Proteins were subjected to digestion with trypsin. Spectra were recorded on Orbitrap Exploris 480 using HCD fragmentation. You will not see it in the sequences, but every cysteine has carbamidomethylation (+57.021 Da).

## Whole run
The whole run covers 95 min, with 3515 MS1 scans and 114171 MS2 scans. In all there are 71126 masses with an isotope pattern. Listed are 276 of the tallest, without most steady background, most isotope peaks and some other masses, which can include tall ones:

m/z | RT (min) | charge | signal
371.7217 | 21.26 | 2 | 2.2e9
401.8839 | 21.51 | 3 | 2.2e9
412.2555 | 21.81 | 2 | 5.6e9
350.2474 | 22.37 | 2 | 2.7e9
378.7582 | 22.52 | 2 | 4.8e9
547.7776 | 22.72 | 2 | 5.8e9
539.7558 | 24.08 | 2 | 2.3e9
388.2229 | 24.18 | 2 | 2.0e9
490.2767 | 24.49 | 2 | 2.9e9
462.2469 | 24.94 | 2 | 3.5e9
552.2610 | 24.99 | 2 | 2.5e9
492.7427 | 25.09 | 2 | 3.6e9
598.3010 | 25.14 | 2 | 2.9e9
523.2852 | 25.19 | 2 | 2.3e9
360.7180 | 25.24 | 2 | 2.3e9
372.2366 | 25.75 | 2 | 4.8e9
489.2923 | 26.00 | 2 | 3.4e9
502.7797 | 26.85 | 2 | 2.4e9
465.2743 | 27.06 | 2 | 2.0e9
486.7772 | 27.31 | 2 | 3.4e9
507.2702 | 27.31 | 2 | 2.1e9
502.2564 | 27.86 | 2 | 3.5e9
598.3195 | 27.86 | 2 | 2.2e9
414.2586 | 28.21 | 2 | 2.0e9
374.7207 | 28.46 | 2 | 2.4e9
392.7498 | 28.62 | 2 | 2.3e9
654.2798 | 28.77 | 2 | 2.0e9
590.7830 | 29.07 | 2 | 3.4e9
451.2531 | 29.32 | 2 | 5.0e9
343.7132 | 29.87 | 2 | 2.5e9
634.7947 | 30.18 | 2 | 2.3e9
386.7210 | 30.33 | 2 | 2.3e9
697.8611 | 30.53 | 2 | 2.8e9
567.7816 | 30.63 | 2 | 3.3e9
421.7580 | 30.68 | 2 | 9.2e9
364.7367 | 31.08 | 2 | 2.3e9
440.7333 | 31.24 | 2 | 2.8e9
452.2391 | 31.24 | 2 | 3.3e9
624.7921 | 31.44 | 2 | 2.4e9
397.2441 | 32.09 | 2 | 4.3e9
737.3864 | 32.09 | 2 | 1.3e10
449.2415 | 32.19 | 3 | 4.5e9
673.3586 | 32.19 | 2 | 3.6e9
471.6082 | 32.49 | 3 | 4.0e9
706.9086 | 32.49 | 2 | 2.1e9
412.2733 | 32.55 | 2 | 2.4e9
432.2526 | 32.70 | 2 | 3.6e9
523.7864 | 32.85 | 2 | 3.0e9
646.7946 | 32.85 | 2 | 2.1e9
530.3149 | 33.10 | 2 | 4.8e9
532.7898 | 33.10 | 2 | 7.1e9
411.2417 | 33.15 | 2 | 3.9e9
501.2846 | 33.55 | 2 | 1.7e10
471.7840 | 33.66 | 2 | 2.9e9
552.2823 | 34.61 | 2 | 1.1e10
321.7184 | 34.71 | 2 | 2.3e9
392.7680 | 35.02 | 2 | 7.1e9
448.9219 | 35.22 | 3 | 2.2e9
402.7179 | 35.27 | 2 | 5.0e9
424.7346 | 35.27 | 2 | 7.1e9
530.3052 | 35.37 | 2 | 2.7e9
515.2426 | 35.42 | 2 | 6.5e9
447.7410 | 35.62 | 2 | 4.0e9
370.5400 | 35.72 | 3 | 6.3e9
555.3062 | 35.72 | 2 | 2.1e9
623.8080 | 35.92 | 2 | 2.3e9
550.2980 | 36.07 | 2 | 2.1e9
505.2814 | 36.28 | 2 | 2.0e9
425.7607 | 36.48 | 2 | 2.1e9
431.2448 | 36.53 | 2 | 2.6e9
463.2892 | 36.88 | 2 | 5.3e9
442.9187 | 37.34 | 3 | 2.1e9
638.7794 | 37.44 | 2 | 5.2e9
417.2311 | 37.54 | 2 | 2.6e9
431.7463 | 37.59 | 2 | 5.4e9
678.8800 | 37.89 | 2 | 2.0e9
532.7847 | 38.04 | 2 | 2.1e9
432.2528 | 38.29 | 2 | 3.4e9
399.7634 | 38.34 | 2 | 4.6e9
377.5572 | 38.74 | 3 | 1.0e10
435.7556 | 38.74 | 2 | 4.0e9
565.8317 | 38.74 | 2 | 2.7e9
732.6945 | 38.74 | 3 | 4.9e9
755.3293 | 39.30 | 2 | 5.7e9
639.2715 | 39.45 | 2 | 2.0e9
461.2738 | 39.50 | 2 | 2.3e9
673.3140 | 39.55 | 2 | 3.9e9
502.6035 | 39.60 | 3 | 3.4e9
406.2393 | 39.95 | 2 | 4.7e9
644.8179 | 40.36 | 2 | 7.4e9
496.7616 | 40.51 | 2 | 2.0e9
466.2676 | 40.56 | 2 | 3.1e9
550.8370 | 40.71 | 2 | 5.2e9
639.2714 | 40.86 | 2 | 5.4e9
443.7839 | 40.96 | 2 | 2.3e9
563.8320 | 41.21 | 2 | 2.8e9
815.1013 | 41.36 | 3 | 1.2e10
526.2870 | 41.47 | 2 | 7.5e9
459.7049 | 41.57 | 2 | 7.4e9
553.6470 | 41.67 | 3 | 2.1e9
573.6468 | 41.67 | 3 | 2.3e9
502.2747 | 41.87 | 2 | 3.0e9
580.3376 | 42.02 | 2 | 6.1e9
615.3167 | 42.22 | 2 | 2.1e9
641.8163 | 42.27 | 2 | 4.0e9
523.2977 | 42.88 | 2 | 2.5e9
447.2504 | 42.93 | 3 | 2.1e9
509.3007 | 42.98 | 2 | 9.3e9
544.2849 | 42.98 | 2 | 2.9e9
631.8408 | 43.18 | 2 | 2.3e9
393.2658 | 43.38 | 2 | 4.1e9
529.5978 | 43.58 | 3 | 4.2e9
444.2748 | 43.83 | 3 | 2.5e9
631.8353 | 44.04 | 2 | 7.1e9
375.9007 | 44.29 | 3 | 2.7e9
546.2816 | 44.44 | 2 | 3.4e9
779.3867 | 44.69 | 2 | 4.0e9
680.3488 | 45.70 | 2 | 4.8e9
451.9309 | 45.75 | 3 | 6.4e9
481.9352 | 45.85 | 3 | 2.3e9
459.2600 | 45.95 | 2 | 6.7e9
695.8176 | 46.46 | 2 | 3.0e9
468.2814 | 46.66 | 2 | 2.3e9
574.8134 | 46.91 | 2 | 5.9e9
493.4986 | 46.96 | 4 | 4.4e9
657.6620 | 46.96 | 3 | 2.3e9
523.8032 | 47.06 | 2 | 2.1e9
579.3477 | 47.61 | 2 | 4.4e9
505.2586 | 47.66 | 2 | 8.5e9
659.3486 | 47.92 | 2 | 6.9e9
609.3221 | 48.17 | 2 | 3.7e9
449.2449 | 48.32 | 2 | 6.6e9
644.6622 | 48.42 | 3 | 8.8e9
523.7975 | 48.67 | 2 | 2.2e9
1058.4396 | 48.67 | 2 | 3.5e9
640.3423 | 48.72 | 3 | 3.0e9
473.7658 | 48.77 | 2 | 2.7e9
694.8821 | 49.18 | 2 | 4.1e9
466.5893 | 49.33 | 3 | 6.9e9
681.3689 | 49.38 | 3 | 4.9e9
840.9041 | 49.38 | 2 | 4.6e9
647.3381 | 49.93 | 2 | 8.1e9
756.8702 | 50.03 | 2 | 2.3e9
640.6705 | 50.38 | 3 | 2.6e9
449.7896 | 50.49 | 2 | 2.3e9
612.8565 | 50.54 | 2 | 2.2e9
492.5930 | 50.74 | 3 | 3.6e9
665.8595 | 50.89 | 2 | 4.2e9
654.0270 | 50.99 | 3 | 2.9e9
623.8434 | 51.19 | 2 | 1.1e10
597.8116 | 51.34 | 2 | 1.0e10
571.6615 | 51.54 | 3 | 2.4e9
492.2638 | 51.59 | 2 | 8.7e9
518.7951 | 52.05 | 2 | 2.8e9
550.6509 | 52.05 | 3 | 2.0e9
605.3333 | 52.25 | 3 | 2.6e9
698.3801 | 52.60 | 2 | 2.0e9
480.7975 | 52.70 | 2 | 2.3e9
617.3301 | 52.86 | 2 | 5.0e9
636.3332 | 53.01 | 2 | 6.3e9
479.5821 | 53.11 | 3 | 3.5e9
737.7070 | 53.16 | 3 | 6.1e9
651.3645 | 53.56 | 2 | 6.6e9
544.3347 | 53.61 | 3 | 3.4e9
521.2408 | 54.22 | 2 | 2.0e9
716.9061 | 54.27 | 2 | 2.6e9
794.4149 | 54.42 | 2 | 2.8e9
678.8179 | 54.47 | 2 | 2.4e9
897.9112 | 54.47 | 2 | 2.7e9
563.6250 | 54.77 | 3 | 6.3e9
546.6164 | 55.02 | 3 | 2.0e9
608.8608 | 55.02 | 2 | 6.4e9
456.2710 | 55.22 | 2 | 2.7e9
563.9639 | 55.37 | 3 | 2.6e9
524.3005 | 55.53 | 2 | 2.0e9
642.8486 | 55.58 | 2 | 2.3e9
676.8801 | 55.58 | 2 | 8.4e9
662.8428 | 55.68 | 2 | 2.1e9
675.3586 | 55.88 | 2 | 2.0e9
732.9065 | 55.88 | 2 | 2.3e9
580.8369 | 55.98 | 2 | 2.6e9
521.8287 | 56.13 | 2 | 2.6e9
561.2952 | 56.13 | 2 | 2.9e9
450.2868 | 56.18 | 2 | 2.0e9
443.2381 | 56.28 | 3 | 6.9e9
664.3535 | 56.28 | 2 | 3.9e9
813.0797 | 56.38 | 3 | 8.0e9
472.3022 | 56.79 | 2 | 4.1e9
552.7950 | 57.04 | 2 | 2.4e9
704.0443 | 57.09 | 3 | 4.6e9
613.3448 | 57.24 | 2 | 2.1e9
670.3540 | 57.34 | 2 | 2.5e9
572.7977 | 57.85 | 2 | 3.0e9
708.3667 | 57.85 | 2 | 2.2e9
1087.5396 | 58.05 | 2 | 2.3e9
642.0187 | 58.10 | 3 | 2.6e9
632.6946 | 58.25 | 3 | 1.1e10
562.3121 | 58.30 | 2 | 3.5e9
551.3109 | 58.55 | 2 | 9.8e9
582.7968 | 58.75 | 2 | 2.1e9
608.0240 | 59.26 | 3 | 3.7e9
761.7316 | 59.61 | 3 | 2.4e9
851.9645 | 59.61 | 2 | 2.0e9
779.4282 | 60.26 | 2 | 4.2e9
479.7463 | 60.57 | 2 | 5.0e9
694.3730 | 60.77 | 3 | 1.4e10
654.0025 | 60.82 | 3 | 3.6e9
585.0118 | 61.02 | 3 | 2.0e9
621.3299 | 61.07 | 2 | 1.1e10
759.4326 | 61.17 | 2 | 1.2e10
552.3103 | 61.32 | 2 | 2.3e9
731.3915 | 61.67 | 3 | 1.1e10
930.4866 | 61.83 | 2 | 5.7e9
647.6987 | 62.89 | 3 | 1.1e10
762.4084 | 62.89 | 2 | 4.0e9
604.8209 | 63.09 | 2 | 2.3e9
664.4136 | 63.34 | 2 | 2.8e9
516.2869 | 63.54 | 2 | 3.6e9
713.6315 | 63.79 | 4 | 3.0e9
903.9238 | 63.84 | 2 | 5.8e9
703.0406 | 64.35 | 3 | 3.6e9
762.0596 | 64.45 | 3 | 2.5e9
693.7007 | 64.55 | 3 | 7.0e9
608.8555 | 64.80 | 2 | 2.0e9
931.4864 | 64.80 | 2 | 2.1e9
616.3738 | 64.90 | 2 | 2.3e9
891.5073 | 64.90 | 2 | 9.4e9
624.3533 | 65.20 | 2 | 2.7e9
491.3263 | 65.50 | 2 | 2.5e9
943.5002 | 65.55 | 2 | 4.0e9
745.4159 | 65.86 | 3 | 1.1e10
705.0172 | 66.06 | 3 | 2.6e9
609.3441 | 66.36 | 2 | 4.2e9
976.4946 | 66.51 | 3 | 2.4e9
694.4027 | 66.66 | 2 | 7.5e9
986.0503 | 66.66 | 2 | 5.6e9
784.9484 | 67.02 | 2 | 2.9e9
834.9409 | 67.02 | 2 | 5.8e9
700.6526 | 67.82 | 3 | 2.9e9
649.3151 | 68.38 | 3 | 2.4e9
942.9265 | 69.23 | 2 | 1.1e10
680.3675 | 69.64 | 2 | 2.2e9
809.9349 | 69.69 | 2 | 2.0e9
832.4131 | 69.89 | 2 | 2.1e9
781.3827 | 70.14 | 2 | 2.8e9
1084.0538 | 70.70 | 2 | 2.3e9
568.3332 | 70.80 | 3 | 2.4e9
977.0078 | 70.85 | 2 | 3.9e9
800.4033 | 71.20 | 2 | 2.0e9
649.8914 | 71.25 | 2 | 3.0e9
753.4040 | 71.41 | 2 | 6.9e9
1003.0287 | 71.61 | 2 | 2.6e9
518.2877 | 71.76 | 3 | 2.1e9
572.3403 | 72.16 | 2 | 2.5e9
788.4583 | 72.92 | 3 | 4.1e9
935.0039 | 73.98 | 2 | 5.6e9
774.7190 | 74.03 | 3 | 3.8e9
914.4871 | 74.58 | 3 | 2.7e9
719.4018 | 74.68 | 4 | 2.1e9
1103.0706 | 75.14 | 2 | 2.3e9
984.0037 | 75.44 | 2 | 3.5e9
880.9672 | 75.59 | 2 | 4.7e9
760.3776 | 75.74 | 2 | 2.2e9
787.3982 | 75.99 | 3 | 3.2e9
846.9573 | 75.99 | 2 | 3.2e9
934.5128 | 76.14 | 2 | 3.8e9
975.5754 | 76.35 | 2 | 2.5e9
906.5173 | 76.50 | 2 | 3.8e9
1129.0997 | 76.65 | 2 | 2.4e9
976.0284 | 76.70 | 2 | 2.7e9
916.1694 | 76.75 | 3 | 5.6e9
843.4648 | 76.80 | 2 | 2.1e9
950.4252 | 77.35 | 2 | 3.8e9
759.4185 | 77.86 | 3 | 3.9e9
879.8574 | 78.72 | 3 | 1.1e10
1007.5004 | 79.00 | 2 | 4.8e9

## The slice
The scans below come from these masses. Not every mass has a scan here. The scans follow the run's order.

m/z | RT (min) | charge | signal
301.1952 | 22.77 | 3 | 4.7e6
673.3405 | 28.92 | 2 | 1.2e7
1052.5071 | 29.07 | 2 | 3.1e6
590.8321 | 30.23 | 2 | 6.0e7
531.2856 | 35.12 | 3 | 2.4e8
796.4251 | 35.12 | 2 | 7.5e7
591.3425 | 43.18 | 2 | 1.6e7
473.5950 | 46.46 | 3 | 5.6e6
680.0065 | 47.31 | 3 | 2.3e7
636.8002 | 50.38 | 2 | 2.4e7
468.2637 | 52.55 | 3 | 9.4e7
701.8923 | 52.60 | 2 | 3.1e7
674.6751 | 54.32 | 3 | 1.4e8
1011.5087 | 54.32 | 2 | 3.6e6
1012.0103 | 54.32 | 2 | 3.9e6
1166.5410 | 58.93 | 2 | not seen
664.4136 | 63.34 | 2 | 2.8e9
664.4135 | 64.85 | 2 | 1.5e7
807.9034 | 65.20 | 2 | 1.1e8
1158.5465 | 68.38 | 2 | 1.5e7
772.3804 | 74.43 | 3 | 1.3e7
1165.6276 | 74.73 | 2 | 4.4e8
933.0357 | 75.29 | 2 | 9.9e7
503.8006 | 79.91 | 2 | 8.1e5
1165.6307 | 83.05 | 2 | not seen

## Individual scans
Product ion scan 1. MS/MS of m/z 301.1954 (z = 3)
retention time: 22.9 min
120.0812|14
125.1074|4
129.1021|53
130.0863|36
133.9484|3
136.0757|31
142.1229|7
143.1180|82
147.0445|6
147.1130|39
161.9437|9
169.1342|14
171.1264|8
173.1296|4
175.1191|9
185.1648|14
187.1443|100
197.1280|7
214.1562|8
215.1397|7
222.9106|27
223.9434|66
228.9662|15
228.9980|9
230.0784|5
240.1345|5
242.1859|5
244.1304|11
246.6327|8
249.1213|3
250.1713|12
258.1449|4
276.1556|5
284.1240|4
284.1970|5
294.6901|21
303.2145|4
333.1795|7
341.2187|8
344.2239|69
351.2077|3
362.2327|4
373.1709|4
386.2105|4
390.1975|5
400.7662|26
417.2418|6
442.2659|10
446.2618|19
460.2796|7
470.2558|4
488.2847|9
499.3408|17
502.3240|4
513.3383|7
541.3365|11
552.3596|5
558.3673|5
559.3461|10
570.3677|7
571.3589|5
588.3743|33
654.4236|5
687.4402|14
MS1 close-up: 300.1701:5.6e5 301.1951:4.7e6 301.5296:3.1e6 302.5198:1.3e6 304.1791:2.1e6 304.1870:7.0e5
Fragment ions: y1-H2O (129.1021), y1-NH3 (130.0863), y1 (147.1130), a2 (187.1443), b2-H2O (197.1280), b2 (215.1397), int. VK[Methyl] (242.1859), y2-H2O (258.1449), y2 (276.1556), y5(2+) (294.6901), y3 (333.1795), y6(2+) (344.2239), y7(2+) (400.7662), int. K[Methyl]LGE (442.2659), y4 (446.2618), y5-H2O (570.3677), y5 (588.3743), y6 (687.4402)
Possible identities:
1. TLVK[Methyl]LGEK [very likely, 85%]
2. something else [long shot, 15%]

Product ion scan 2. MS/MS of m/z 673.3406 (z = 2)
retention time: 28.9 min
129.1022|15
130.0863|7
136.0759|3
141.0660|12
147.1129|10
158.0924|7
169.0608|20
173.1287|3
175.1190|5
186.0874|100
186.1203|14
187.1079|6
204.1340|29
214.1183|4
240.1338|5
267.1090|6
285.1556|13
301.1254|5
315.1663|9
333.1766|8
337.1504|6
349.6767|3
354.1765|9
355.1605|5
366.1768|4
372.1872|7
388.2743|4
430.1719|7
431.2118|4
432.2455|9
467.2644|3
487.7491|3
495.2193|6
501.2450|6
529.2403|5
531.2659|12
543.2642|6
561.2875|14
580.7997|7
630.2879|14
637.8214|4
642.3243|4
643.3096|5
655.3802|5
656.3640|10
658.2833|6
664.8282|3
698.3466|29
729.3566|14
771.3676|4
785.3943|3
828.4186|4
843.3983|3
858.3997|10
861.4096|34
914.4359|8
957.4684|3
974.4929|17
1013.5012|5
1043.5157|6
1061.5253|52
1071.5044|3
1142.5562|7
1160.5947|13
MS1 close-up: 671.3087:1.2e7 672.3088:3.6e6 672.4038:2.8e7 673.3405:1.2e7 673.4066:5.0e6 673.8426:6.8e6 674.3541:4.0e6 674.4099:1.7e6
Fragment ions: y1-H2O (129.1022), y1-NH3 (130.0863), Y immonium (136.0759), y1 (147.1129), a2 (158.0924), b2-NH3 (169.0608), b2 (186.0874), y2-NH3 (187.1079), y2 (204.1340), int. NV (214.1183), int. HE (267.1090), b3 (285.1556), y3-H2O (315.1663), y3 (333.1766), y6(2+) (349.6767), b4-H2O (354.1765), b4-NH3 (355.1605), int. HEV (366.1768), b4 (372.1872), int. YHE (430.1719), y7(2+) (431.2118), y4 (432.2455), b5-H2O (467.2644), y8(2+) (487.7491), int. HEVE (495.2193), int. SLYH (501.2450), int. YHEV (529.2403), y9(2+) (531.2659), y5 (561.2875), y10(2+) (580.7997), y11(2+) (637.8214), prec-NH3(2+) (664.8282), y6 (698.3466), b7 (785.3943), y7-H2O (843.3983), y7 (861.4096), b8 (914.4359), y8-NH3 (957.4684), y8 (974.4929), b9 (1013.5012), y9-H2O (1043.5157), y9 (1061.5253), b10 (1142.5562), y10 (1160.5947)
Possible identities:
1. ANVSLYHEVEGK [near certain, 99%]

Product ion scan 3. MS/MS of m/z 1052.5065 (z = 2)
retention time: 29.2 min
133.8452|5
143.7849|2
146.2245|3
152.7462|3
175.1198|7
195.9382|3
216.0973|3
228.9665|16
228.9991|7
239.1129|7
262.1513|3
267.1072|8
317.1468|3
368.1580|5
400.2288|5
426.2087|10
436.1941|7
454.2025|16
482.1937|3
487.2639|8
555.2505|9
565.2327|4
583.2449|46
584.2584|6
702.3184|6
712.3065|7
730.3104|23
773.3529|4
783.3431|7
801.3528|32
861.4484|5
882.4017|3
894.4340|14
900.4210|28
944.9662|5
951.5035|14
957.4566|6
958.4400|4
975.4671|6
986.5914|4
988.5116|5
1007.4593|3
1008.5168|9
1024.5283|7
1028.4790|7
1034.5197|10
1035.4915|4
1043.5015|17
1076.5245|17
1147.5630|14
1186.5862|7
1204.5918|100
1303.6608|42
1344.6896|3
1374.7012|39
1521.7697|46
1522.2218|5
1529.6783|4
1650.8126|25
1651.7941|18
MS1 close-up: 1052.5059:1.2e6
Fragment ions: y1 (175.1198), b2 (216.0973), int. TH (239.1129), int. HE (267.1072), b3 (317.1468), int. THE (368.1580), a4 (426.2087), b4-H2O (436.1941), b4 (454.2025), y5 (487.2639), a5 (555.2505), b5-H2O (565.2327), b5 (583.2449), a6 (702.3184), b6-H2O (712.3065), b6 (730.3104), a7 (773.3529), b7-H2O (783.3431), b7 (801.3528), y9 (861.4484), b8-H2O (882.4017), y18(2+) (894.4340), b8 (900.4210), y19(2+) (944.9662), b9 (957.4566), y10-NH3 (958.4400), y10 (975.4671), b10 (1028.4790), prec-H2O(2+) (1043.5015), y11 (1076.5245), y12 (1147.5630), y13-H2O (1186.5862), y13 (1204.5918), y14 (1303.6608), y15 (1374.7012), y16 (1521.7697), y17 (1650.8126)
Possible identities:
1. TNTHEFAVGATNTSSVAGP[Oxidation]AR [toss-up, 45%]
2. something else [toss-up, 55%]

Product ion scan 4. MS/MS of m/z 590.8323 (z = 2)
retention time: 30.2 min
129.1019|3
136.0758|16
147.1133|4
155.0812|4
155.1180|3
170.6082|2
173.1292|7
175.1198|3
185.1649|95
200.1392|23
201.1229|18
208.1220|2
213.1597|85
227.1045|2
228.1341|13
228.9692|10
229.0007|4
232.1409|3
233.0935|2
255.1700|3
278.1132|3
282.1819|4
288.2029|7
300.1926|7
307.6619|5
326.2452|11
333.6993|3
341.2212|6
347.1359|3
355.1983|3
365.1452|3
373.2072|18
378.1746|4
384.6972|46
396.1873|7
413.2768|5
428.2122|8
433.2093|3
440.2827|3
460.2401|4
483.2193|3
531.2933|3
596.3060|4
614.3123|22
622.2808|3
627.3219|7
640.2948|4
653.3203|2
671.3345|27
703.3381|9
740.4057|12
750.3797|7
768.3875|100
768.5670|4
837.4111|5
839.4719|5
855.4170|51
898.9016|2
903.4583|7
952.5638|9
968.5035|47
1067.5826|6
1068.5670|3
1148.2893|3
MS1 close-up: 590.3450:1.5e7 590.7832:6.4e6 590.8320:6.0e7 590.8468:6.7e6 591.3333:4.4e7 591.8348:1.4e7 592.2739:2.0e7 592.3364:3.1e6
Fragment ions: y1-H2O (129.1019), y1 (147.1133), int. PG (155.0812), int. IS-CO (173.1292), a2 (185.1649), int. IS (201.1229), b2 (213.1597), int. PE (227.1045), int. VIS-H2O (282.1819), int. VIS (300.1926), y6(2+) (307.6619), b3 (326.2452), y3-H2O (355.1983), y3 (373.2072), y8(2+) (384.6972), int. PGPGS (396.1873), b4 (413.2768), y9(2+) (428.2122), y4 (460.2401), y6-H2O (596.3060), y6 (614.3123), y7-H2O (653.3203), y7 (671.3345), y8-H2O (750.3797), y8 (768.3875), y9-H2O (837.4111), y9 (855.4170), y10 (968.5035), y11 (1067.5826)
Possible identities:
1. IVISPGPGSPEK [near certain, 99%]

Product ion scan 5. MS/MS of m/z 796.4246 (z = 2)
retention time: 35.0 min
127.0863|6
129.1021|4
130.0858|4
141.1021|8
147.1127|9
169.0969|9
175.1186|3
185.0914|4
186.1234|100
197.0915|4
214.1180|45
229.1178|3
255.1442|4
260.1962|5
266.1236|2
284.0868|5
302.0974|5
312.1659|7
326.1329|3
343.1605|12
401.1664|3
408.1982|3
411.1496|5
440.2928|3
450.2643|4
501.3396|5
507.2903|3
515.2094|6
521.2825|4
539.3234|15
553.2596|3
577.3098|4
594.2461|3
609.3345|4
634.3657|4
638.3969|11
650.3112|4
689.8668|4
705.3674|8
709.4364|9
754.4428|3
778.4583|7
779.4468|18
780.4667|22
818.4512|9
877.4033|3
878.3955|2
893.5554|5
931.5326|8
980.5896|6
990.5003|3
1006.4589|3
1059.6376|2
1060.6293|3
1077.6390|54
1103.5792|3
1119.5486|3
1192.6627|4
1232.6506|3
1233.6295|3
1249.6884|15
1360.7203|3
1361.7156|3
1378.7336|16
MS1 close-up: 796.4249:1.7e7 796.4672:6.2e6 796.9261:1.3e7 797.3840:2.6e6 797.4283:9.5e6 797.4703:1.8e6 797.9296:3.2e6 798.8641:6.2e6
Fragment ions: y1-H2O (129.1021), y1-NH3 (130.0858), y1 (147.1127), int. PS (185.0914), a2 (186.1234), b2-NH3 (197.0915), b2 (214.1180), int. VE (229.1178), y2 (260.1962), int. HQ (266.1236), int. EGD-H2O (284.0868), int. EGD (302.0974), b3-NH3 (326.1329), b3 (343.1605), int. VEGD (401.1664), int. AAHQ (408.1982), y4 (501.3396), b5 (515.2094), y10(2+) (539.3234), int. PSIAAH (577.3098), b6-H2O (594.2461), y5 (638.3969), y13(2+) (689.8668), y6 (709.4364), y7 (780.4667), y8 (893.5554), y9 (980.5896), y10-H2O (1059.6376), y10 (1077.6390), y11 (1192.6627), y12-NH3 (1232.6506), y12 (1249.6884), y13-H2O (1360.7203), y13-NH3 (1361.7156), y13 (1378.7336)
Possible identities:
1. NVEGDPSIAAHQIIK [near certain, 99%]

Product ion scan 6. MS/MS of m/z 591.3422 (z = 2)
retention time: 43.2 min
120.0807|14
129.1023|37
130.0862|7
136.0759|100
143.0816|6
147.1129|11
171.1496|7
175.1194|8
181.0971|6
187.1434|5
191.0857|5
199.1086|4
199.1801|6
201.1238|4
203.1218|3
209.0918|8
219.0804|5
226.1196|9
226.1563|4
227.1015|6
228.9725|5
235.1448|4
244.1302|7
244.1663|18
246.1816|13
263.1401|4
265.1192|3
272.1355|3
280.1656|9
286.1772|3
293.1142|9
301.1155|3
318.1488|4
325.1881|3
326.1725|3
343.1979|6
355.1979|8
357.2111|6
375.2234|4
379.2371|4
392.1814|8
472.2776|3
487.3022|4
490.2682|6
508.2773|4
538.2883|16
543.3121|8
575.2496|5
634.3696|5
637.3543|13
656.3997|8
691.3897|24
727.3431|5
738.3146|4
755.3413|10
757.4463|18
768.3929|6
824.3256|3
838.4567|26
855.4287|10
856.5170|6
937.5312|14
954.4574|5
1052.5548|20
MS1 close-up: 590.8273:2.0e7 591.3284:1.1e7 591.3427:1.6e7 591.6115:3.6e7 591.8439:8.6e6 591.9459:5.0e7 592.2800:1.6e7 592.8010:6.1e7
Fragment ions: y1-H2O (129.1023), y1-NH3 (130.0862), y1 (147.1129), a2 (199.1086), b2-H2O (209.0918), y2-H2O (226.1563), b2 (227.1015), y2 (244.1663), b3 (326.1725), y3-H2O (355.1979), y4 (472.2776), b5-H2O (508.2773), y5 (543.3121), y6 (656.3997), y7 (757.4463), y8 (856.5170)
Possible identities:
1. EPVVTIAVEPK [near certain, 99%]

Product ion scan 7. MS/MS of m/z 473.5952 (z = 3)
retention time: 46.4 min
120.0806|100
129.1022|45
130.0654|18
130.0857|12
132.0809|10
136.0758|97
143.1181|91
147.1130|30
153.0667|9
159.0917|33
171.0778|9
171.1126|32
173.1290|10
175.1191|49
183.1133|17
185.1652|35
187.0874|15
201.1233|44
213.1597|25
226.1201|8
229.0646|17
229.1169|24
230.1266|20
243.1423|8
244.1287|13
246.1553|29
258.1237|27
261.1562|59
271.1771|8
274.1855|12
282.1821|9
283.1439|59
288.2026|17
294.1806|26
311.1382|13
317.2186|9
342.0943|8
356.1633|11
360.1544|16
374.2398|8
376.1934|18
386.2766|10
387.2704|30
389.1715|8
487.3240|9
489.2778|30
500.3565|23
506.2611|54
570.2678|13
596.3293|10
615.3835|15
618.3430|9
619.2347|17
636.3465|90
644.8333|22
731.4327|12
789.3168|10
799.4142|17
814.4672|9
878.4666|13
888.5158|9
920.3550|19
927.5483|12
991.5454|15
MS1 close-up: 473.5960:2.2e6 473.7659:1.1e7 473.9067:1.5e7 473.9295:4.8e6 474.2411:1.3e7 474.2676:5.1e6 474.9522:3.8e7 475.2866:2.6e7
Fragment ions: y1-H2O (129.1022), y1-NH3 (130.0857), a2 (143.1181), y1 (147.1130), W immonium (159.0917), b2 (171.1126), y5 (618.3430), y6 (731.4327), y7-CH4SO (814.4672), y7 (878.4666), y8-CH4SO (927.5483), y8 (991.5454)
Possible identities:
1. AVAWLM[Oxidation]LDEVKK [near certain, 99%]
Probable co-eluting peptide: FYFLSNR, charge 2, m/z 473.74; its peaks: y1 (175.1191), b2 (311.1382), y3 (376.1934), y4 (489.2778), y5 (636.3465), y6 (799.4142)

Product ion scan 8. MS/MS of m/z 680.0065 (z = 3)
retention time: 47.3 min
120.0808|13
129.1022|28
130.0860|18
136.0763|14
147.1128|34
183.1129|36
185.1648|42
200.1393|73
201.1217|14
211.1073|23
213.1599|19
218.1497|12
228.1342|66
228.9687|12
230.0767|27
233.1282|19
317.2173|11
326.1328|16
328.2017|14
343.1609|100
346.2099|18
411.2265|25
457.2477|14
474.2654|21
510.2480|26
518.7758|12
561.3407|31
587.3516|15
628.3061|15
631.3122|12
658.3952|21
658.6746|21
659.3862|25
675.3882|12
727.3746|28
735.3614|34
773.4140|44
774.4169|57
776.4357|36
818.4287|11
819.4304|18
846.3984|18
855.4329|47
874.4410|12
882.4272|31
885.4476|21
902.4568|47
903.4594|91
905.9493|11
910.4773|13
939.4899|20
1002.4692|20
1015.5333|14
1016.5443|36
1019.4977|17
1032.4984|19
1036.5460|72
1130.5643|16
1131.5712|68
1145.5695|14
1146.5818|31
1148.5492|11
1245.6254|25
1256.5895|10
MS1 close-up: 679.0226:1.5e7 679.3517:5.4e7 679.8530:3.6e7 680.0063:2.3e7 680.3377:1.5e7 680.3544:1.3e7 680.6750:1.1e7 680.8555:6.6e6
Fragment ions: F immonium (120.0808), y1-H2O (129.1022), y1-NH3 (130.0860), Y immonium (136.0763), y1 (147.1128), a2 (200.1393), b2-NH3 (211.1073), b2 (228.1342), y3 (317.2173), y9(2+) (518.7758), y5 (561.3407), prec-CH4SO(3+) (658.6746), y6 (675.3882), b6 (727.3746), y7 (776.4357), b7 (855.4329), y15(2+) (905.9493), y8 (939.4899), b8 (1002.4692), y9 (1036.5460)
Possible identities:
1. NLVREDQM[Oxidation]PYTNPFGLK [near certain, 99%]

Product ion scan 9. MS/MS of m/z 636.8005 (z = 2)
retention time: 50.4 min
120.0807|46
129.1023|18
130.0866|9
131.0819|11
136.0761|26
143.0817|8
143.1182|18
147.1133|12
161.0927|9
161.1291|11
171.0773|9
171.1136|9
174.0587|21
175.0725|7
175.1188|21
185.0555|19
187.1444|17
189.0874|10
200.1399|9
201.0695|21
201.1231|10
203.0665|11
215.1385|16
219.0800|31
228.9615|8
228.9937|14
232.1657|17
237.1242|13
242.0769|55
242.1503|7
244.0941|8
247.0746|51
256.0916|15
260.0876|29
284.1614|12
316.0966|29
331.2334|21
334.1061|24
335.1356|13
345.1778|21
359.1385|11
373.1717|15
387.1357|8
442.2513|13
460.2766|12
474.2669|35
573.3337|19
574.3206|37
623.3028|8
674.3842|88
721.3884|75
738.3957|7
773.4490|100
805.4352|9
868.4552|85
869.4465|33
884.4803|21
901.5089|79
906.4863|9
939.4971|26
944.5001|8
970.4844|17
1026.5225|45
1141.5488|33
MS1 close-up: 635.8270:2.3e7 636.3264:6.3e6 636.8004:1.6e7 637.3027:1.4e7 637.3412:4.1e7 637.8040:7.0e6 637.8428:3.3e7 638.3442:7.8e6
Fragment ions: none made
Possible identities: unassigned

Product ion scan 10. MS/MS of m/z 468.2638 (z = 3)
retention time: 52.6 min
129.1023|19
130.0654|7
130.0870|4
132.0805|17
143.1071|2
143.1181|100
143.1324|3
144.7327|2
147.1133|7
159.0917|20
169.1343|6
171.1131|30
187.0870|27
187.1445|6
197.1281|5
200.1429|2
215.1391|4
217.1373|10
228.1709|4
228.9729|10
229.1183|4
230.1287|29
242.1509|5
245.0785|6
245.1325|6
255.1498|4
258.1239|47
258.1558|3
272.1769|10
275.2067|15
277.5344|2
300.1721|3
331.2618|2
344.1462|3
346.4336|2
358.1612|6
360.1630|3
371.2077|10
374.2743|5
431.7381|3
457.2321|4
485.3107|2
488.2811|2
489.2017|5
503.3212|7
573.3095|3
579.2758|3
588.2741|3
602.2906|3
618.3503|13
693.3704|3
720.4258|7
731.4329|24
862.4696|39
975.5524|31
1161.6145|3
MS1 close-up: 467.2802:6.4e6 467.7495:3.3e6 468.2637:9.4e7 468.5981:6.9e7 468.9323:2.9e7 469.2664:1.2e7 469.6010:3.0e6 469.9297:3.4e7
Against scan 7, the neutral mass is about 15.99 Da lighter. The peaks in common include scan 7's b2, y1, y5 and y6. Shifted by that mass: that scan's y7 to 862.4696, y8 to 975.5524.
Fragment ions: y1-H2O (129.1023), y1-NH3 (130.0870), a2 (143.1181), y1 (147.1133), W immonium (159.0917), b2 (171.1131), int. LM-CO (217.1373), int. VK (228.1709), int. LD (229.1183), int. AW-CO (230.1287), b3 (242.1509), int. DE (245.0785), int. LM (245.1325), int. AW (258.1239), int. WL-CO (272.1769), y2 (275.2067), int. WL (300.1721), int. DEV (344.1462), int. LDE (358.1612), int. AWL (371.2077), y3 (374.2743), y7(2+) (431.7381), int. LDEV (457.2321), y4-H2O (485.3107), y8(2+) (488.2811), int. MLDE (489.2017), y4 (503.3212), y5 (618.3503), y6 (731.4329), y7 (862.4696), y8 (975.5524), y9 (1161.6145)
Possible identities:
1. AVAWLMLDEVKK [near certain, 99%]

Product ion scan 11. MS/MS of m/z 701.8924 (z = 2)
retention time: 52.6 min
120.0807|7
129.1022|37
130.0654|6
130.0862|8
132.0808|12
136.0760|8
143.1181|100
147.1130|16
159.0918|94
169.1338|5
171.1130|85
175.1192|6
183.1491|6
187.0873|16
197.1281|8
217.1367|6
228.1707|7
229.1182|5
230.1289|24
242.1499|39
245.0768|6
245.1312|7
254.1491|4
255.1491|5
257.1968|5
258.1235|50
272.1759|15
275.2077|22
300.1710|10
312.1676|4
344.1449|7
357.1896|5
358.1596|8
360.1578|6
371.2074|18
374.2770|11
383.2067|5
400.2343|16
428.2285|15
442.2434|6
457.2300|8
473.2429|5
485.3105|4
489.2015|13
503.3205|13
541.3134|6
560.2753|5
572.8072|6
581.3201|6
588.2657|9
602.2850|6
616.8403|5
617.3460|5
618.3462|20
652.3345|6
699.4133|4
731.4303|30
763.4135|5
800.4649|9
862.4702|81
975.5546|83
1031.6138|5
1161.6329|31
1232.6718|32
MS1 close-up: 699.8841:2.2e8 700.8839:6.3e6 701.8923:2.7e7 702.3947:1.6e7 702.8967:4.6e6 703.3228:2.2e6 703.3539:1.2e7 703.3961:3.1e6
The same neutral mass as scan 10, at another charge and at about the same time. Recurring here: that scan's y2, y3, y4, y5, y6, y7, y8 and y9.
Fragment ions: y1-H2O (129.1022), y1-NH3 (130.0862), a2 (143.1181), y1 (147.1130), W immonium (159.0918), b2 (171.1130), int. LM-CO (217.1367), int. VK (228.1707), int. LD (229.1182), int. AW-CO (230.1289), b3 (242.1499), int. DE (245.0768), int. LM (245.1312), y2-H2O (257.1968), int. AW (258.1235), int. WL-CO (272.1759), y2 (275.2077), int. WL (300.1710), int. DEV (344.1449), int. VAW (357.1896), int. LDE (358.1596), int. MLD (360.1578), int. AWL (371.2074), y3 (374.2770), a4 (400.2343), b4 (428.2285), int. LDEV (457.2300), int. LMLD (473.2429), y4-H2O (485.3105), int. MLDE (489.2015), y4 (503.3205), b5 (541.3134), y9-NH3(2+) (572.8072), y9(2+) (581.3201), y10(2+) (616.8403), y10(2+) 13C (617.3460), y5 (618.3462), y6 (731.4303), y7 (862.4702), y8 (975.5546), y9 (1161.6329), y10 (1232.6718)
Possible identities:
1. AVAWLMLDEVKK [near certain, 99%]

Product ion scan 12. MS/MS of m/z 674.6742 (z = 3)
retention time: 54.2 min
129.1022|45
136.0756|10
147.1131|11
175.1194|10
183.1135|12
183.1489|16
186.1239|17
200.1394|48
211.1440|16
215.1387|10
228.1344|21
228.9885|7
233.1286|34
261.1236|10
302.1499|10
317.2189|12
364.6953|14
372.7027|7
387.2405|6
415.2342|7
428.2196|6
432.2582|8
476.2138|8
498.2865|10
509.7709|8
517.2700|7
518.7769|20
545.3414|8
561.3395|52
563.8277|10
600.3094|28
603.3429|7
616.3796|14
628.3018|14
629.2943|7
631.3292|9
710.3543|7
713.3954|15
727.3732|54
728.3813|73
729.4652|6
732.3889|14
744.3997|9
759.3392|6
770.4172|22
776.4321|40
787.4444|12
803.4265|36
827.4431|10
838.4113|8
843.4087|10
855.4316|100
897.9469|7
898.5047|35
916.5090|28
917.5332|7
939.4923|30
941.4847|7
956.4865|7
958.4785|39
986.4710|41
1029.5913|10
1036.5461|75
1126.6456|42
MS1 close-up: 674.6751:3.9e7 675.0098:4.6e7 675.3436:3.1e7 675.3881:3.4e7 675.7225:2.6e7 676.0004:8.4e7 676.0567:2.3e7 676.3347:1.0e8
Compared with scan 8, the neutral mass is about 16.00 Da lighter. Recurring here: that scan's b7, y1, y3, y5, y7, y8, y9 and y9(2+). Moved by the same mass, divided by the ion's charge: that scan's b8 to 986.4710, y15(2+) to 897.9469.
Fragment ions: y1-H2O (129.1022), Y immonium (136.0756), y1 (147.1131), a2 (200.1394), b2 (228.1344), int. PY-CO (233.1286), int. PY (261.1236), int. PFG (302.1499), y3 (317.2189), int. PFGL (415.2342), b7(2+) (428.2196), int. PYTN (476.2138), y9-H2O(2+) (509.7709), y9(2+) (518.7769), y5 (561.3395), b6 (727.3732), y7 (776.4321), b7-NH3 (838.4113), b7 (855.4316), y15(2+) (897.9469), y8 (939.4923), a8 (958.4785), b8 (986.4710), y9 (1036.5461)
Possible identities:
1. NLVREDQMPYTNPFGLK [near certain, 99%]

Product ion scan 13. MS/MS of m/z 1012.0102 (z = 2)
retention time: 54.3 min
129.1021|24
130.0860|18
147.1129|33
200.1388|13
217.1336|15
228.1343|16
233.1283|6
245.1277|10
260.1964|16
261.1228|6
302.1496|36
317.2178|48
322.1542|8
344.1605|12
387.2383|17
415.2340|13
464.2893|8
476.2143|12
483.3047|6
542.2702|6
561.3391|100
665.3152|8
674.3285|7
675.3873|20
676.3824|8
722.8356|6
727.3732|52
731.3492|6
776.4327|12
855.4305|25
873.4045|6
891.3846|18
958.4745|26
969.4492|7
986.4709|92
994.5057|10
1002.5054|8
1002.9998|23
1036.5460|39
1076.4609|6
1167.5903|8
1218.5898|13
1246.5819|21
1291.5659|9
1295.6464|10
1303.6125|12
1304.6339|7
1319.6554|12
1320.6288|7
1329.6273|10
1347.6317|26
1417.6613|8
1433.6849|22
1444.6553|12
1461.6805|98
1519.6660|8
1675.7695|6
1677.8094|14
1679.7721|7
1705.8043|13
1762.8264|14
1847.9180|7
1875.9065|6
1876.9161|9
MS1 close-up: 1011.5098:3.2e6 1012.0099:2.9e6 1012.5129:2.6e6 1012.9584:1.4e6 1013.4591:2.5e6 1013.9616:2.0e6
Fragment ions: y1-H2O (129.1021), y1-NH3 (130.0860), y1 (147.1129), a2 (200.1388), int. PF-CO (217.1336), b2 (228.1343), int. PY-CO (233.1283), int. PF (245.1277), y2 (260.1964), int. PY (261.1228), int. PFG (302.1496), y3 (317.2178), int. PFGL (415.2340), y4 (464.2893), int. PYTN (476.2143), b4 (483.3047), b9(2+) (542.2702), y5 (561.3391), b11-H2O(2+) (665.3152), b11(2+) (674.3285), y6 (675.3873), b12-NH3(2+) (722.8356), b6 (727.3732), b12(2+) (731.3492), y7 (776.4327), b7 (855.4305), b15-NH3(2+) (873.4045), a8 (958.4745), b8-NH3 (969.4492), b8 (986.4709), prec-H2O(2+) (1002.5054), prec-NH3(2+) (1002.9998), y9 (1036.5460), y10 (1167.5903), a10 (1218.5898), b10 (1246.5819), y11 (1295.6464), b11-H2O (1329.6273), b11 (1347.6317), a12 (1433.6849), b12-NH3 (1444.6553), b12 (1461.6805), y14-H2O (1677.8094), b14 (1705.8043), b15 (1762.8264), a16 (1847.9180), b16 (1875.9065), b16 13C (1876.9161)
Possible identities:
1. NLVREDQMPYTNPFGLK as its M+1 isotope [near certain, 99%]

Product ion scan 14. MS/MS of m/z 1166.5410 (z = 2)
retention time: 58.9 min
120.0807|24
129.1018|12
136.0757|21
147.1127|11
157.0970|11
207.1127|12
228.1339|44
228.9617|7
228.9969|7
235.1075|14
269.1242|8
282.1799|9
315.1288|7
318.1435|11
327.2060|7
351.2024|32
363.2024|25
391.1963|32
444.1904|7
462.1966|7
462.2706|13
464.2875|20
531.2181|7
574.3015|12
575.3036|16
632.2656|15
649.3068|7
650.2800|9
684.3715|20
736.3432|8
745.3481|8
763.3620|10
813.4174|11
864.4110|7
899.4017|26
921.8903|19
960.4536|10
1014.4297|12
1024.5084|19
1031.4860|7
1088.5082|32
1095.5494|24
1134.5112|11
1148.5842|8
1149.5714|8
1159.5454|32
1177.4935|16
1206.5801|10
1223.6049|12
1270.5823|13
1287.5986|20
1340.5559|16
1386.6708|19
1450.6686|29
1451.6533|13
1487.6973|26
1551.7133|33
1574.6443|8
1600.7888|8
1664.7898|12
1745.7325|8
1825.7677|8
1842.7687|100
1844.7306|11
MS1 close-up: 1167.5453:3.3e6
Fragment ions: F immonium (120.0807), y1-H2O (129.1018), Y immonium (136.0757), y1 (147.1127), b3-H2O (318.1435), y3 (351.2024), b5-H2O (462.1966), y4 (464.2875), b7-H2O (650.2800), y6 (684.3715), b8-H2O (763.3620), y7 (813.4174), b9-H2O (864.4110), y8 (960.4536), y10-CH4SO (1024.5084), y9 (1031.4860), y10 (1088.5082), y11-CH4SO (1095.5494), y11 (1159.5454), y12-CH4SO (1223.6049), y12-NH3 (1270.5823), y12 (1287.5986), y13-CH4SO (1386.6708), y13 (1450.6686), y14 (1551.7133), y15 (1664.7898)
Possible identities:
1. TSFSGSTLTYQAGAM[Oxidation]EGYIGFK [near certain, 99%]
Probable co-eluting peptide: GVAYVPGNSFYYDYSGANTMR, charge 2, m/z 1166.52; its peaks: b2 (157.0970), b3 (228.1339), b4 (391.1963), y6 (649.3068), y7 (736.3432), y8 (899.4017), y9 (1014.4297), y10 (1177.4935), y11 (1340.5559), y15 (1745.7325), y16 (1842.7687)

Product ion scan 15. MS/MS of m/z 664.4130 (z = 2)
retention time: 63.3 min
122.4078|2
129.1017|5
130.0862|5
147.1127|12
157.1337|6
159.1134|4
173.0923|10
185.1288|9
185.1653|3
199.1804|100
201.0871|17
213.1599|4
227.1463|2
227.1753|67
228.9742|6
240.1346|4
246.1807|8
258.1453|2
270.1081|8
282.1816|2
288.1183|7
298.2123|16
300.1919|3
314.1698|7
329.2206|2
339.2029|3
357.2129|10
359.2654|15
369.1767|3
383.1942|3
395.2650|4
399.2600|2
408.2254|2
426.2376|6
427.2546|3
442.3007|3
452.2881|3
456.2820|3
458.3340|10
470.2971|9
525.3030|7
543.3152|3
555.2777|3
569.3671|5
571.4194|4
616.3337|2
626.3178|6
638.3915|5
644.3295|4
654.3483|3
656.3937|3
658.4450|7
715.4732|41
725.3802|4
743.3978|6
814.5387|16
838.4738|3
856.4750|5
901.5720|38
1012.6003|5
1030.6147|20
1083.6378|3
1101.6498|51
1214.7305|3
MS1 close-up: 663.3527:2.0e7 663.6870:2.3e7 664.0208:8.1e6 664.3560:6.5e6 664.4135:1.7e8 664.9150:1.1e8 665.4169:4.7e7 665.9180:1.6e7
Fragment ions: y1-H2O (129.1017), y1-NH3 (130.0862), y1 (147.1127), int. LA-CO (157.1337), int. AE-CO (173.0923), int. LA (185.1288), int. LV-CO (185.1653), a2 (199.1804), int. AE (201.0871), int. LV (213.1599), b2 (227.1753), int. GSL-H2O (240.1346), y2 (246.1807), int. GSL (258.1453), int. AES-H2O (270.1081), int. SLV-H2O (282.1816), int. AES (288.1183), b3 (298.2123), int. SLV (300.1919), int. LAE (314.1698), int. VGSL (357.2129), y3 (359.2654), y8-NH3(2+) (399.2600), b4 (427.2546), y4 (458.3340), y5 (571.4194), y6 (658.4450), y7 (715.4732), y8 (814.5387), y9 (901.5720), y10-H2O (1012.6003), y10 (1030.6147), y11-H2O (1083.6378), y11 (1101.6498), y12 (1214.7305)
Possible identities:
1. LLAESVGSLVLVK [near certain, 99%]

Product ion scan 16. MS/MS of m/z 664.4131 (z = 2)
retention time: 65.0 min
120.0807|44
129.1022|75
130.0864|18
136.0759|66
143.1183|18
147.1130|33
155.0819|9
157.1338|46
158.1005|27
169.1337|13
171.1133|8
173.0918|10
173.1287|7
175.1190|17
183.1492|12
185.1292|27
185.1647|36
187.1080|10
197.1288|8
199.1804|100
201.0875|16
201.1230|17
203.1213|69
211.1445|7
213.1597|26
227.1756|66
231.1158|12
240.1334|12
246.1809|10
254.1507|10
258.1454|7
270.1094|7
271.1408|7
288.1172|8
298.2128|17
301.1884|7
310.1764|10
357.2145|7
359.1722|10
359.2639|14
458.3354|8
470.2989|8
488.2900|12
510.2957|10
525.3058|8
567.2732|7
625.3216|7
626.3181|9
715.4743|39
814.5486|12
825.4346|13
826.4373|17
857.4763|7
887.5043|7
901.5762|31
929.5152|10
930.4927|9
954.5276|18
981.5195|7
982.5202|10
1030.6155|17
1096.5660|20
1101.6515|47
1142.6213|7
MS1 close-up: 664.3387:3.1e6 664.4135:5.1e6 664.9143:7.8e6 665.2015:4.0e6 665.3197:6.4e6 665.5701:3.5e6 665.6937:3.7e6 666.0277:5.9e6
Same precursor as scan 15, but 2 min later. The peaks in common include scan 15's y2, y3, y4, y7, y8, y9, y10 and y11.
Fragment ions: y1-H2O (129.1022), y1-NH3 (130.0864), y1 (147.1130), a2 (199.1804), b2 (227.1756), int. GSL-H2O (240.1334), y2 (246.1809), int. GSL (258.1454), int. AES-H2O (270.1094), int. AES (288.1172), b3 (298.2128), int. VGSL (357.2145), y3 (359.2639), y4 (458.3354), y7 (715.4743), y8 (814.5486), y9 (901.5762), y10 (1030.6155), y11 (1101.6515)
Possible identities:
1. LLAESVGSLVLVK [near certain, 99%]

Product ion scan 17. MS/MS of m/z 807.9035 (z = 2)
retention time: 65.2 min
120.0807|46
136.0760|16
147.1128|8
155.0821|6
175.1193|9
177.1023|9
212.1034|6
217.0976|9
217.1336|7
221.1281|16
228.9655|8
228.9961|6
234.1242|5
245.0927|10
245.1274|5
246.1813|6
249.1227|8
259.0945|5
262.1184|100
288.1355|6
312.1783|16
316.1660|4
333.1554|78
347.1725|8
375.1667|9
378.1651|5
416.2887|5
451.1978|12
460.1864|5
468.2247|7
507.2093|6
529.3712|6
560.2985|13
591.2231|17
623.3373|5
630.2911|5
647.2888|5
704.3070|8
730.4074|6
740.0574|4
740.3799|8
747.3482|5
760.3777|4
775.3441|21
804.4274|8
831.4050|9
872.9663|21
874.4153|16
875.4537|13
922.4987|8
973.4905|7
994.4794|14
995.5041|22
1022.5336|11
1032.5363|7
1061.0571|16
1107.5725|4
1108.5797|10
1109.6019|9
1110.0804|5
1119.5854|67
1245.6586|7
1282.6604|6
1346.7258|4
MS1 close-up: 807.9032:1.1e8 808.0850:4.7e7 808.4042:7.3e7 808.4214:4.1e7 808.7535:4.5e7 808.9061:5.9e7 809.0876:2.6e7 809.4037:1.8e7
Fragment ions: F immonium (120.0807), Y immonium (136.0760), y1 (147.1128), int. PF-CO (217.1336), a2 (234.1242), b2-NH3 (245.0927), int. PF (245.1274), y2 (246.1813), b2 (262.1184), int. PFA (316.1660), b3 (333.1554), y4 (416.2887), int. ACDL (460.1864), y5 (529.3712), y10(2+) (560.2985), int. PFACD (591.2231), int. PFACDL (704.3070), y7 (804.4274), y9 (1022.5336), y10 (1119.5854), y11 (1282.6604)
Possible identities:
1. FNAYPFACDLAVVK [near certain, 99%]

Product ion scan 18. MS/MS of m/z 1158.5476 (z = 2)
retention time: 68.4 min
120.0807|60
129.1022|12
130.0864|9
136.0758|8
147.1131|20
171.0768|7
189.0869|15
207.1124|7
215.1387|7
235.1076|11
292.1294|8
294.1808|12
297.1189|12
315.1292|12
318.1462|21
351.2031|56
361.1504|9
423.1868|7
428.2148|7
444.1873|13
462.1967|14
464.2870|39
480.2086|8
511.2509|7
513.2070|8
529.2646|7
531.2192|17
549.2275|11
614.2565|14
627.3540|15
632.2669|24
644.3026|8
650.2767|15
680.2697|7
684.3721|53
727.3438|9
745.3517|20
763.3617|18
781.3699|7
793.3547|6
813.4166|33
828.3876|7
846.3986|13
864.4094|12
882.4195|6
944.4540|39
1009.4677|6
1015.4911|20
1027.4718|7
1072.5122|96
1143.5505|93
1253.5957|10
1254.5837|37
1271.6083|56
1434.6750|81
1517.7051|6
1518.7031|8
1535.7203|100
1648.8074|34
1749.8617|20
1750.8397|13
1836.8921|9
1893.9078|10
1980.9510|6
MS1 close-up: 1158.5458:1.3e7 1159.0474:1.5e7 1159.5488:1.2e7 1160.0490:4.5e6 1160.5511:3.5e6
Against scan 14, the neutral mass is about 15.99 Da lighter. The peaks in common include scan 14's y1, y3, y4, y6 and y7. Moved by the same mass: scan 14's y8 to 944.4540, y9 to 1015.4911, y10 to 1072.5122, y11 to 1143.5505, y12 to 1271.6083.
Fragment ions: F immonium (120.0807), y1-H2O (129.1022), y1-NH3 (130.0864), Y immonium (136.0758), y1 (147.1131), b2-H2O (171.0768), b2 (189.0869), int. SF-CO (207.1124), int. TL (215.1387), int. SF (235.1076), int. YQ (292.1294), y2 (294.1808), b3-H2O (318.1462), y3 (351.2031), b4 (423.1868), b5-H2O (462.1967), y4 (464.2870), b5 (480.2086), b6-H2O (549.2275), y5 (627.3540), b7-H2O (650.2767), y6 (684.3721), b8-H2O (763.3617), b8 (781.3699), y7 (813.4166), b9-H2O (864.4094), b9 (882.4195), y8 (944.4540), y9 (1015.4911), b10-H2O (1027.4718), y10 (1072.5122), y11 (1143.5505), y12-H2O (1253.5957), y12-NH3 (1254.5837), y12 (1271.6083), y13 (1434.6750), y14-H2O (1517.7051), y14-NH3 (1518.7031), y14 (1535.7203), y15 (1648.8074), y16 (1749.8617), y17 (1836.8921), y18 (1893.9078), y19 (1980.9510)
Possible identities:
1. TSFSGSTLTYQAGAMEGYIGFK [near certain, 99%]

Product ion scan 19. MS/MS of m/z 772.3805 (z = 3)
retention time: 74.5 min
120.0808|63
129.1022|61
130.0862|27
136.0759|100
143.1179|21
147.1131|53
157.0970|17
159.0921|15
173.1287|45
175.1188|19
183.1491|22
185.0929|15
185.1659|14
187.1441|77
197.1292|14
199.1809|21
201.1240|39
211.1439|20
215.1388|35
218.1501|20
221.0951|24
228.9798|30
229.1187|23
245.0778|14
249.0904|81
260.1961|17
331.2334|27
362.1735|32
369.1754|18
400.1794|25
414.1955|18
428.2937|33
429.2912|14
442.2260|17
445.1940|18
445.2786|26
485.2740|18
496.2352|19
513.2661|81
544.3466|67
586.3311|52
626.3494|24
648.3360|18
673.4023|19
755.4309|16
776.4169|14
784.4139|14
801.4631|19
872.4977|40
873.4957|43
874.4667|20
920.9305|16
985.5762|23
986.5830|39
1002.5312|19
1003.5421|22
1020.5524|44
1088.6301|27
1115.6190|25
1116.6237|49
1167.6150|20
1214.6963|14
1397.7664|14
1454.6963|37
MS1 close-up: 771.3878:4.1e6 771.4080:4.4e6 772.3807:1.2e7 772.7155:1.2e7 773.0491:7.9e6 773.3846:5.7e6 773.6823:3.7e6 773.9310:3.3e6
Fragment ions: F immonium (120.0808), y1-H2O (129.1022), y1-NH3 (130.0862), y1 (147.1131), W immonium (159.0921), b2-CH4SO (185.0929), a2 (221.0951), b2 (249.0904), b3 (362.1735), y5 (648.3360), y16(2+) (920.9305), y8-H2O (1002.5312), y8-H2O 13C (1003.5421), y8 (1020.5524), y9 (1167.6150), y12 (1454.6963)
Possible identities:
1. M[Oxidation]TLLDASIGDDFPFKWDTVK [very likely, 90%]

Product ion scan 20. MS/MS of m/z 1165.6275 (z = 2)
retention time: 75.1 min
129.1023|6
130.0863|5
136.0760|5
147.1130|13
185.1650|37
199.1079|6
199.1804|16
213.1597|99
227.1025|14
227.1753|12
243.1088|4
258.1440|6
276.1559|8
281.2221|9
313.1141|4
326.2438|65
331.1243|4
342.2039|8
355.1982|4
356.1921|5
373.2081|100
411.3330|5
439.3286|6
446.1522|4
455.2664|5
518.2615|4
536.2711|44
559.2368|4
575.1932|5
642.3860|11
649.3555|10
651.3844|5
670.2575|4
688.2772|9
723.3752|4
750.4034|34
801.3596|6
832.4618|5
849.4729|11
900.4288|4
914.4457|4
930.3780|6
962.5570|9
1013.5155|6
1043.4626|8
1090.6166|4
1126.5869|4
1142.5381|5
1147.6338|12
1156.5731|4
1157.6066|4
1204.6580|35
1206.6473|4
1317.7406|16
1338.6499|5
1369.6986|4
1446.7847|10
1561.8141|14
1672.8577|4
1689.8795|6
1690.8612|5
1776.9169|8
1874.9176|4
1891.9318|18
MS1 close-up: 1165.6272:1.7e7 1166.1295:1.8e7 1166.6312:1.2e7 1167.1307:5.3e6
Fragment ions: y1-H2O (129.1023), y1-NH3 (130.0863), Y immonium (136.0760), y1 (147.1130), a2 (185.1650), int. PE-CO (199.1079), int. LL-CO (199.1804), b2 (213.1597), int. PE (227.1025), int. LL (227.1753), int. GGQ (243.1088), y2-H2O (258.1440), y2 (276.1559), int. DSQ-H2O (313.1141), b3 (326.2438), int. DSQ (331.1243), int. LID (342.2039), y3-H2O (355.1982), int. LGGQ (356.1921), y3 (373.2081), a4 (411.3330), b4 (439.3286), int. DSQD (446.1522), y4-H2O (518.2615), y4 (536.2711), y5 (649.3555), y6 (750.4034), y7 (849.4729), y8 (962.5570), b9 (1013.5155), y9 (1090.6166), y10 (1147.6338), y11 (1204.6580), y12 (1317.7406), y13 (1446.7847), y14 (1561.8141), y15-NH3 (1672.8577), y15 (1689.8795), y16 (1776.9169), y17-NH3 (1874.9176), y17 (1891.9318)
Possible identities:
1. VLLIDSQDELGGQLVTLYPEK [near certain, 99%]

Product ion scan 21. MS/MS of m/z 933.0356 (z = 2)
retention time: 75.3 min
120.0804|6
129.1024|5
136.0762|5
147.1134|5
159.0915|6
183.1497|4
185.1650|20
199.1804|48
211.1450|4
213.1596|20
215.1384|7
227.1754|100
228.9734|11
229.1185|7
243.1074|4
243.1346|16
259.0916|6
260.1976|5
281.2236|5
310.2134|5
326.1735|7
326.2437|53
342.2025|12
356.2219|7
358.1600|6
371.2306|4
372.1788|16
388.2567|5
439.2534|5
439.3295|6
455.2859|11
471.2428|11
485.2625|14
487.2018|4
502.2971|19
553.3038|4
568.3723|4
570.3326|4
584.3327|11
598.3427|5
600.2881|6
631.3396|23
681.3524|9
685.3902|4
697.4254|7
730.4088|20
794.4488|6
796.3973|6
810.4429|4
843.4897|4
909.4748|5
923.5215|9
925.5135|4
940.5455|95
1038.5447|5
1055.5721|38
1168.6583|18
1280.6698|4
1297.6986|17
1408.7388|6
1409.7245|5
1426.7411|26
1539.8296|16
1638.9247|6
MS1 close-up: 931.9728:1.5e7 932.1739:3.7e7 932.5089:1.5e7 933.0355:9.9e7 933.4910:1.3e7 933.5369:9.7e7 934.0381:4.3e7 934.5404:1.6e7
Fragment ions: none made
Possible identities: no peptide assigned

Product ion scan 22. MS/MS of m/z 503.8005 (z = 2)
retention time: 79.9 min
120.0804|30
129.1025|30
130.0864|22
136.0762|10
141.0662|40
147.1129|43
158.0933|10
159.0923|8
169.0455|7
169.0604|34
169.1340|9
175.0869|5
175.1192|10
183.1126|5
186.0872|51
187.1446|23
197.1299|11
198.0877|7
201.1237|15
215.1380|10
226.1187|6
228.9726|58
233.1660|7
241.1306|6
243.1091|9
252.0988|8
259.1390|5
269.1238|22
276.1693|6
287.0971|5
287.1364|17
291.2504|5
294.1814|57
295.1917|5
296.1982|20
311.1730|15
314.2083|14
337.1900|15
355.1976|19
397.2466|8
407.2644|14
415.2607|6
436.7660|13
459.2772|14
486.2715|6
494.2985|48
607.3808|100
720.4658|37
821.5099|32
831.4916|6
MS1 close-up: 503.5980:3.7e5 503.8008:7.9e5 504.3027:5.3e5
Fragment ions: F immonium (120.0804), y1-H2O (129.1025), y1-NH3 (130.0864), y1 (147.1129), a2 (158.0933), b2-NH3 (169.0604), int. LS-H2O (183.1126), b2 (186.0872), int. TI-CO (187.1446), int. TI-H2O (197.1299), int. LS (201.1237), int. TI (215.1380), a3 (259.1390), b3-H2O (269.1238), y2-H2O (276.1693), b3 (287.1364), y2 (294.1814), y5-H2O(2+) (295.1917), int. ILS-H2O (296.1982), int. ILS (314.2083), y3 (407.2644), y8-H2O(2+) (459.2772), y4 (494.2985), y5 (607.3808), y6 (720.4658), y7 (821.5099)
Possible identities:
1. ANTILSLFK [near certain, 99%]

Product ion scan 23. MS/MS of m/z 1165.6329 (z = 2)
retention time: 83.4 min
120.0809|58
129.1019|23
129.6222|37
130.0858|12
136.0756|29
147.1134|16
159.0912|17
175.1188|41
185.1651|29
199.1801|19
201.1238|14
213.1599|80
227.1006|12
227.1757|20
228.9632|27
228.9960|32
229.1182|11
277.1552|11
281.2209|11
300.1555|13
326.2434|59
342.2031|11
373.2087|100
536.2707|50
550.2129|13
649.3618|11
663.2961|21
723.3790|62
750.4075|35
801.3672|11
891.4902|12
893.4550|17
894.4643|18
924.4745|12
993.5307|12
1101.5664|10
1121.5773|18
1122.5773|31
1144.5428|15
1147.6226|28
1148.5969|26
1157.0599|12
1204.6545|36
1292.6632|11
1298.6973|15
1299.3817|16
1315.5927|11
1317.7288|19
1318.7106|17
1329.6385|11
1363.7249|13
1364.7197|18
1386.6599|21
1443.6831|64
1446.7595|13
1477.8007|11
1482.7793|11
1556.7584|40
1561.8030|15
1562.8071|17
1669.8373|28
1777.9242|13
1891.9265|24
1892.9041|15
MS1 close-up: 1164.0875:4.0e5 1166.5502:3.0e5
The same precursor as scan 20, but 8 min later. Shared peaks include scan 20's y5, y6, y10, y11, y12, y13, y14 and y17.
Fragment ions: y1-H2O (129.1019), y1-NH3 (130.0858), Y immonium (136.0756), y1 (147.1134), a2 (185.1651), b2 (213.1599), int. ELG (300.1555), b3 (326.2434), int. LID (342.2031), y3 (373.2087), y4 (536.2707), y5 (649.3618), y6 (750.4075), y10 (1147.6226), y11 (1204.6545), y12 (1317.7288), y13 (1446.7595), y14 (1561.8030), y14 13C (1562.8071), b17-NH3 (1777.9242), y17 (1891.9265)
Possible identities:
1. VLLIDSQDELGGQLVTLYPEK [near certain, 99%]

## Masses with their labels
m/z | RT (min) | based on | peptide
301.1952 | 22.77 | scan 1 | TLVK[Methyl]LGEK
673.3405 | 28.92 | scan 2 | ANVSLYHEVEGK
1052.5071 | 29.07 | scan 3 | TNTHEFAVGATNTSSVAGP[Oxidation]AR (only a guess)
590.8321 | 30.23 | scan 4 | IVISPGPGSPEK
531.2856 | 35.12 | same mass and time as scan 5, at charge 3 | NVEGDPSIAAHQIIK
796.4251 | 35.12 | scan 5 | NVEGDPSIAAHQIIK
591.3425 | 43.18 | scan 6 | EPVVTIAVEPK
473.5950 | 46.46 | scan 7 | AVAWLM[Oxidation]LDEVKK
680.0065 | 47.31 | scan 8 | NLVREDQM[Oxidation]PYTNPFGLK
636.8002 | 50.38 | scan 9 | not assigned
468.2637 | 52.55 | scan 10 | AVAWLMLDEVKK
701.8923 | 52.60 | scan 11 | AVAWLMLDEVKK
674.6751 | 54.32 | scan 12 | NLVREDQMPYTNPFGLK
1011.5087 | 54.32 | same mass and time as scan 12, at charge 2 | NLVREDQMPYTNPFGLK
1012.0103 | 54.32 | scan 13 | NLVREDQMPYTNPFGLK as its M+1 isotope
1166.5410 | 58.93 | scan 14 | TSFSGSTLTYQAGAM[Oxidation]EGYIGFK
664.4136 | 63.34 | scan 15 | LLAESVGSLVLVK
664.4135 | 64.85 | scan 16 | LLAESVGSLVLVK
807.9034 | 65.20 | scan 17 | FNAYPFACDLAVVK
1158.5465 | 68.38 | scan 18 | TSFSGSTLTYQAGAMEGYIGFK
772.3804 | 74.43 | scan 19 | M[Oxidation]TLLDASIGDDFPFKWDTVK
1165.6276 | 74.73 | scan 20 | VLLIDSQDELGGQLVTLYPEK
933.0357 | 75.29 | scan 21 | not assigned
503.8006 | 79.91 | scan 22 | ANTILSLFK
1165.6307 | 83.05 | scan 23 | VLLIDSQDELGGQLVTLYPEK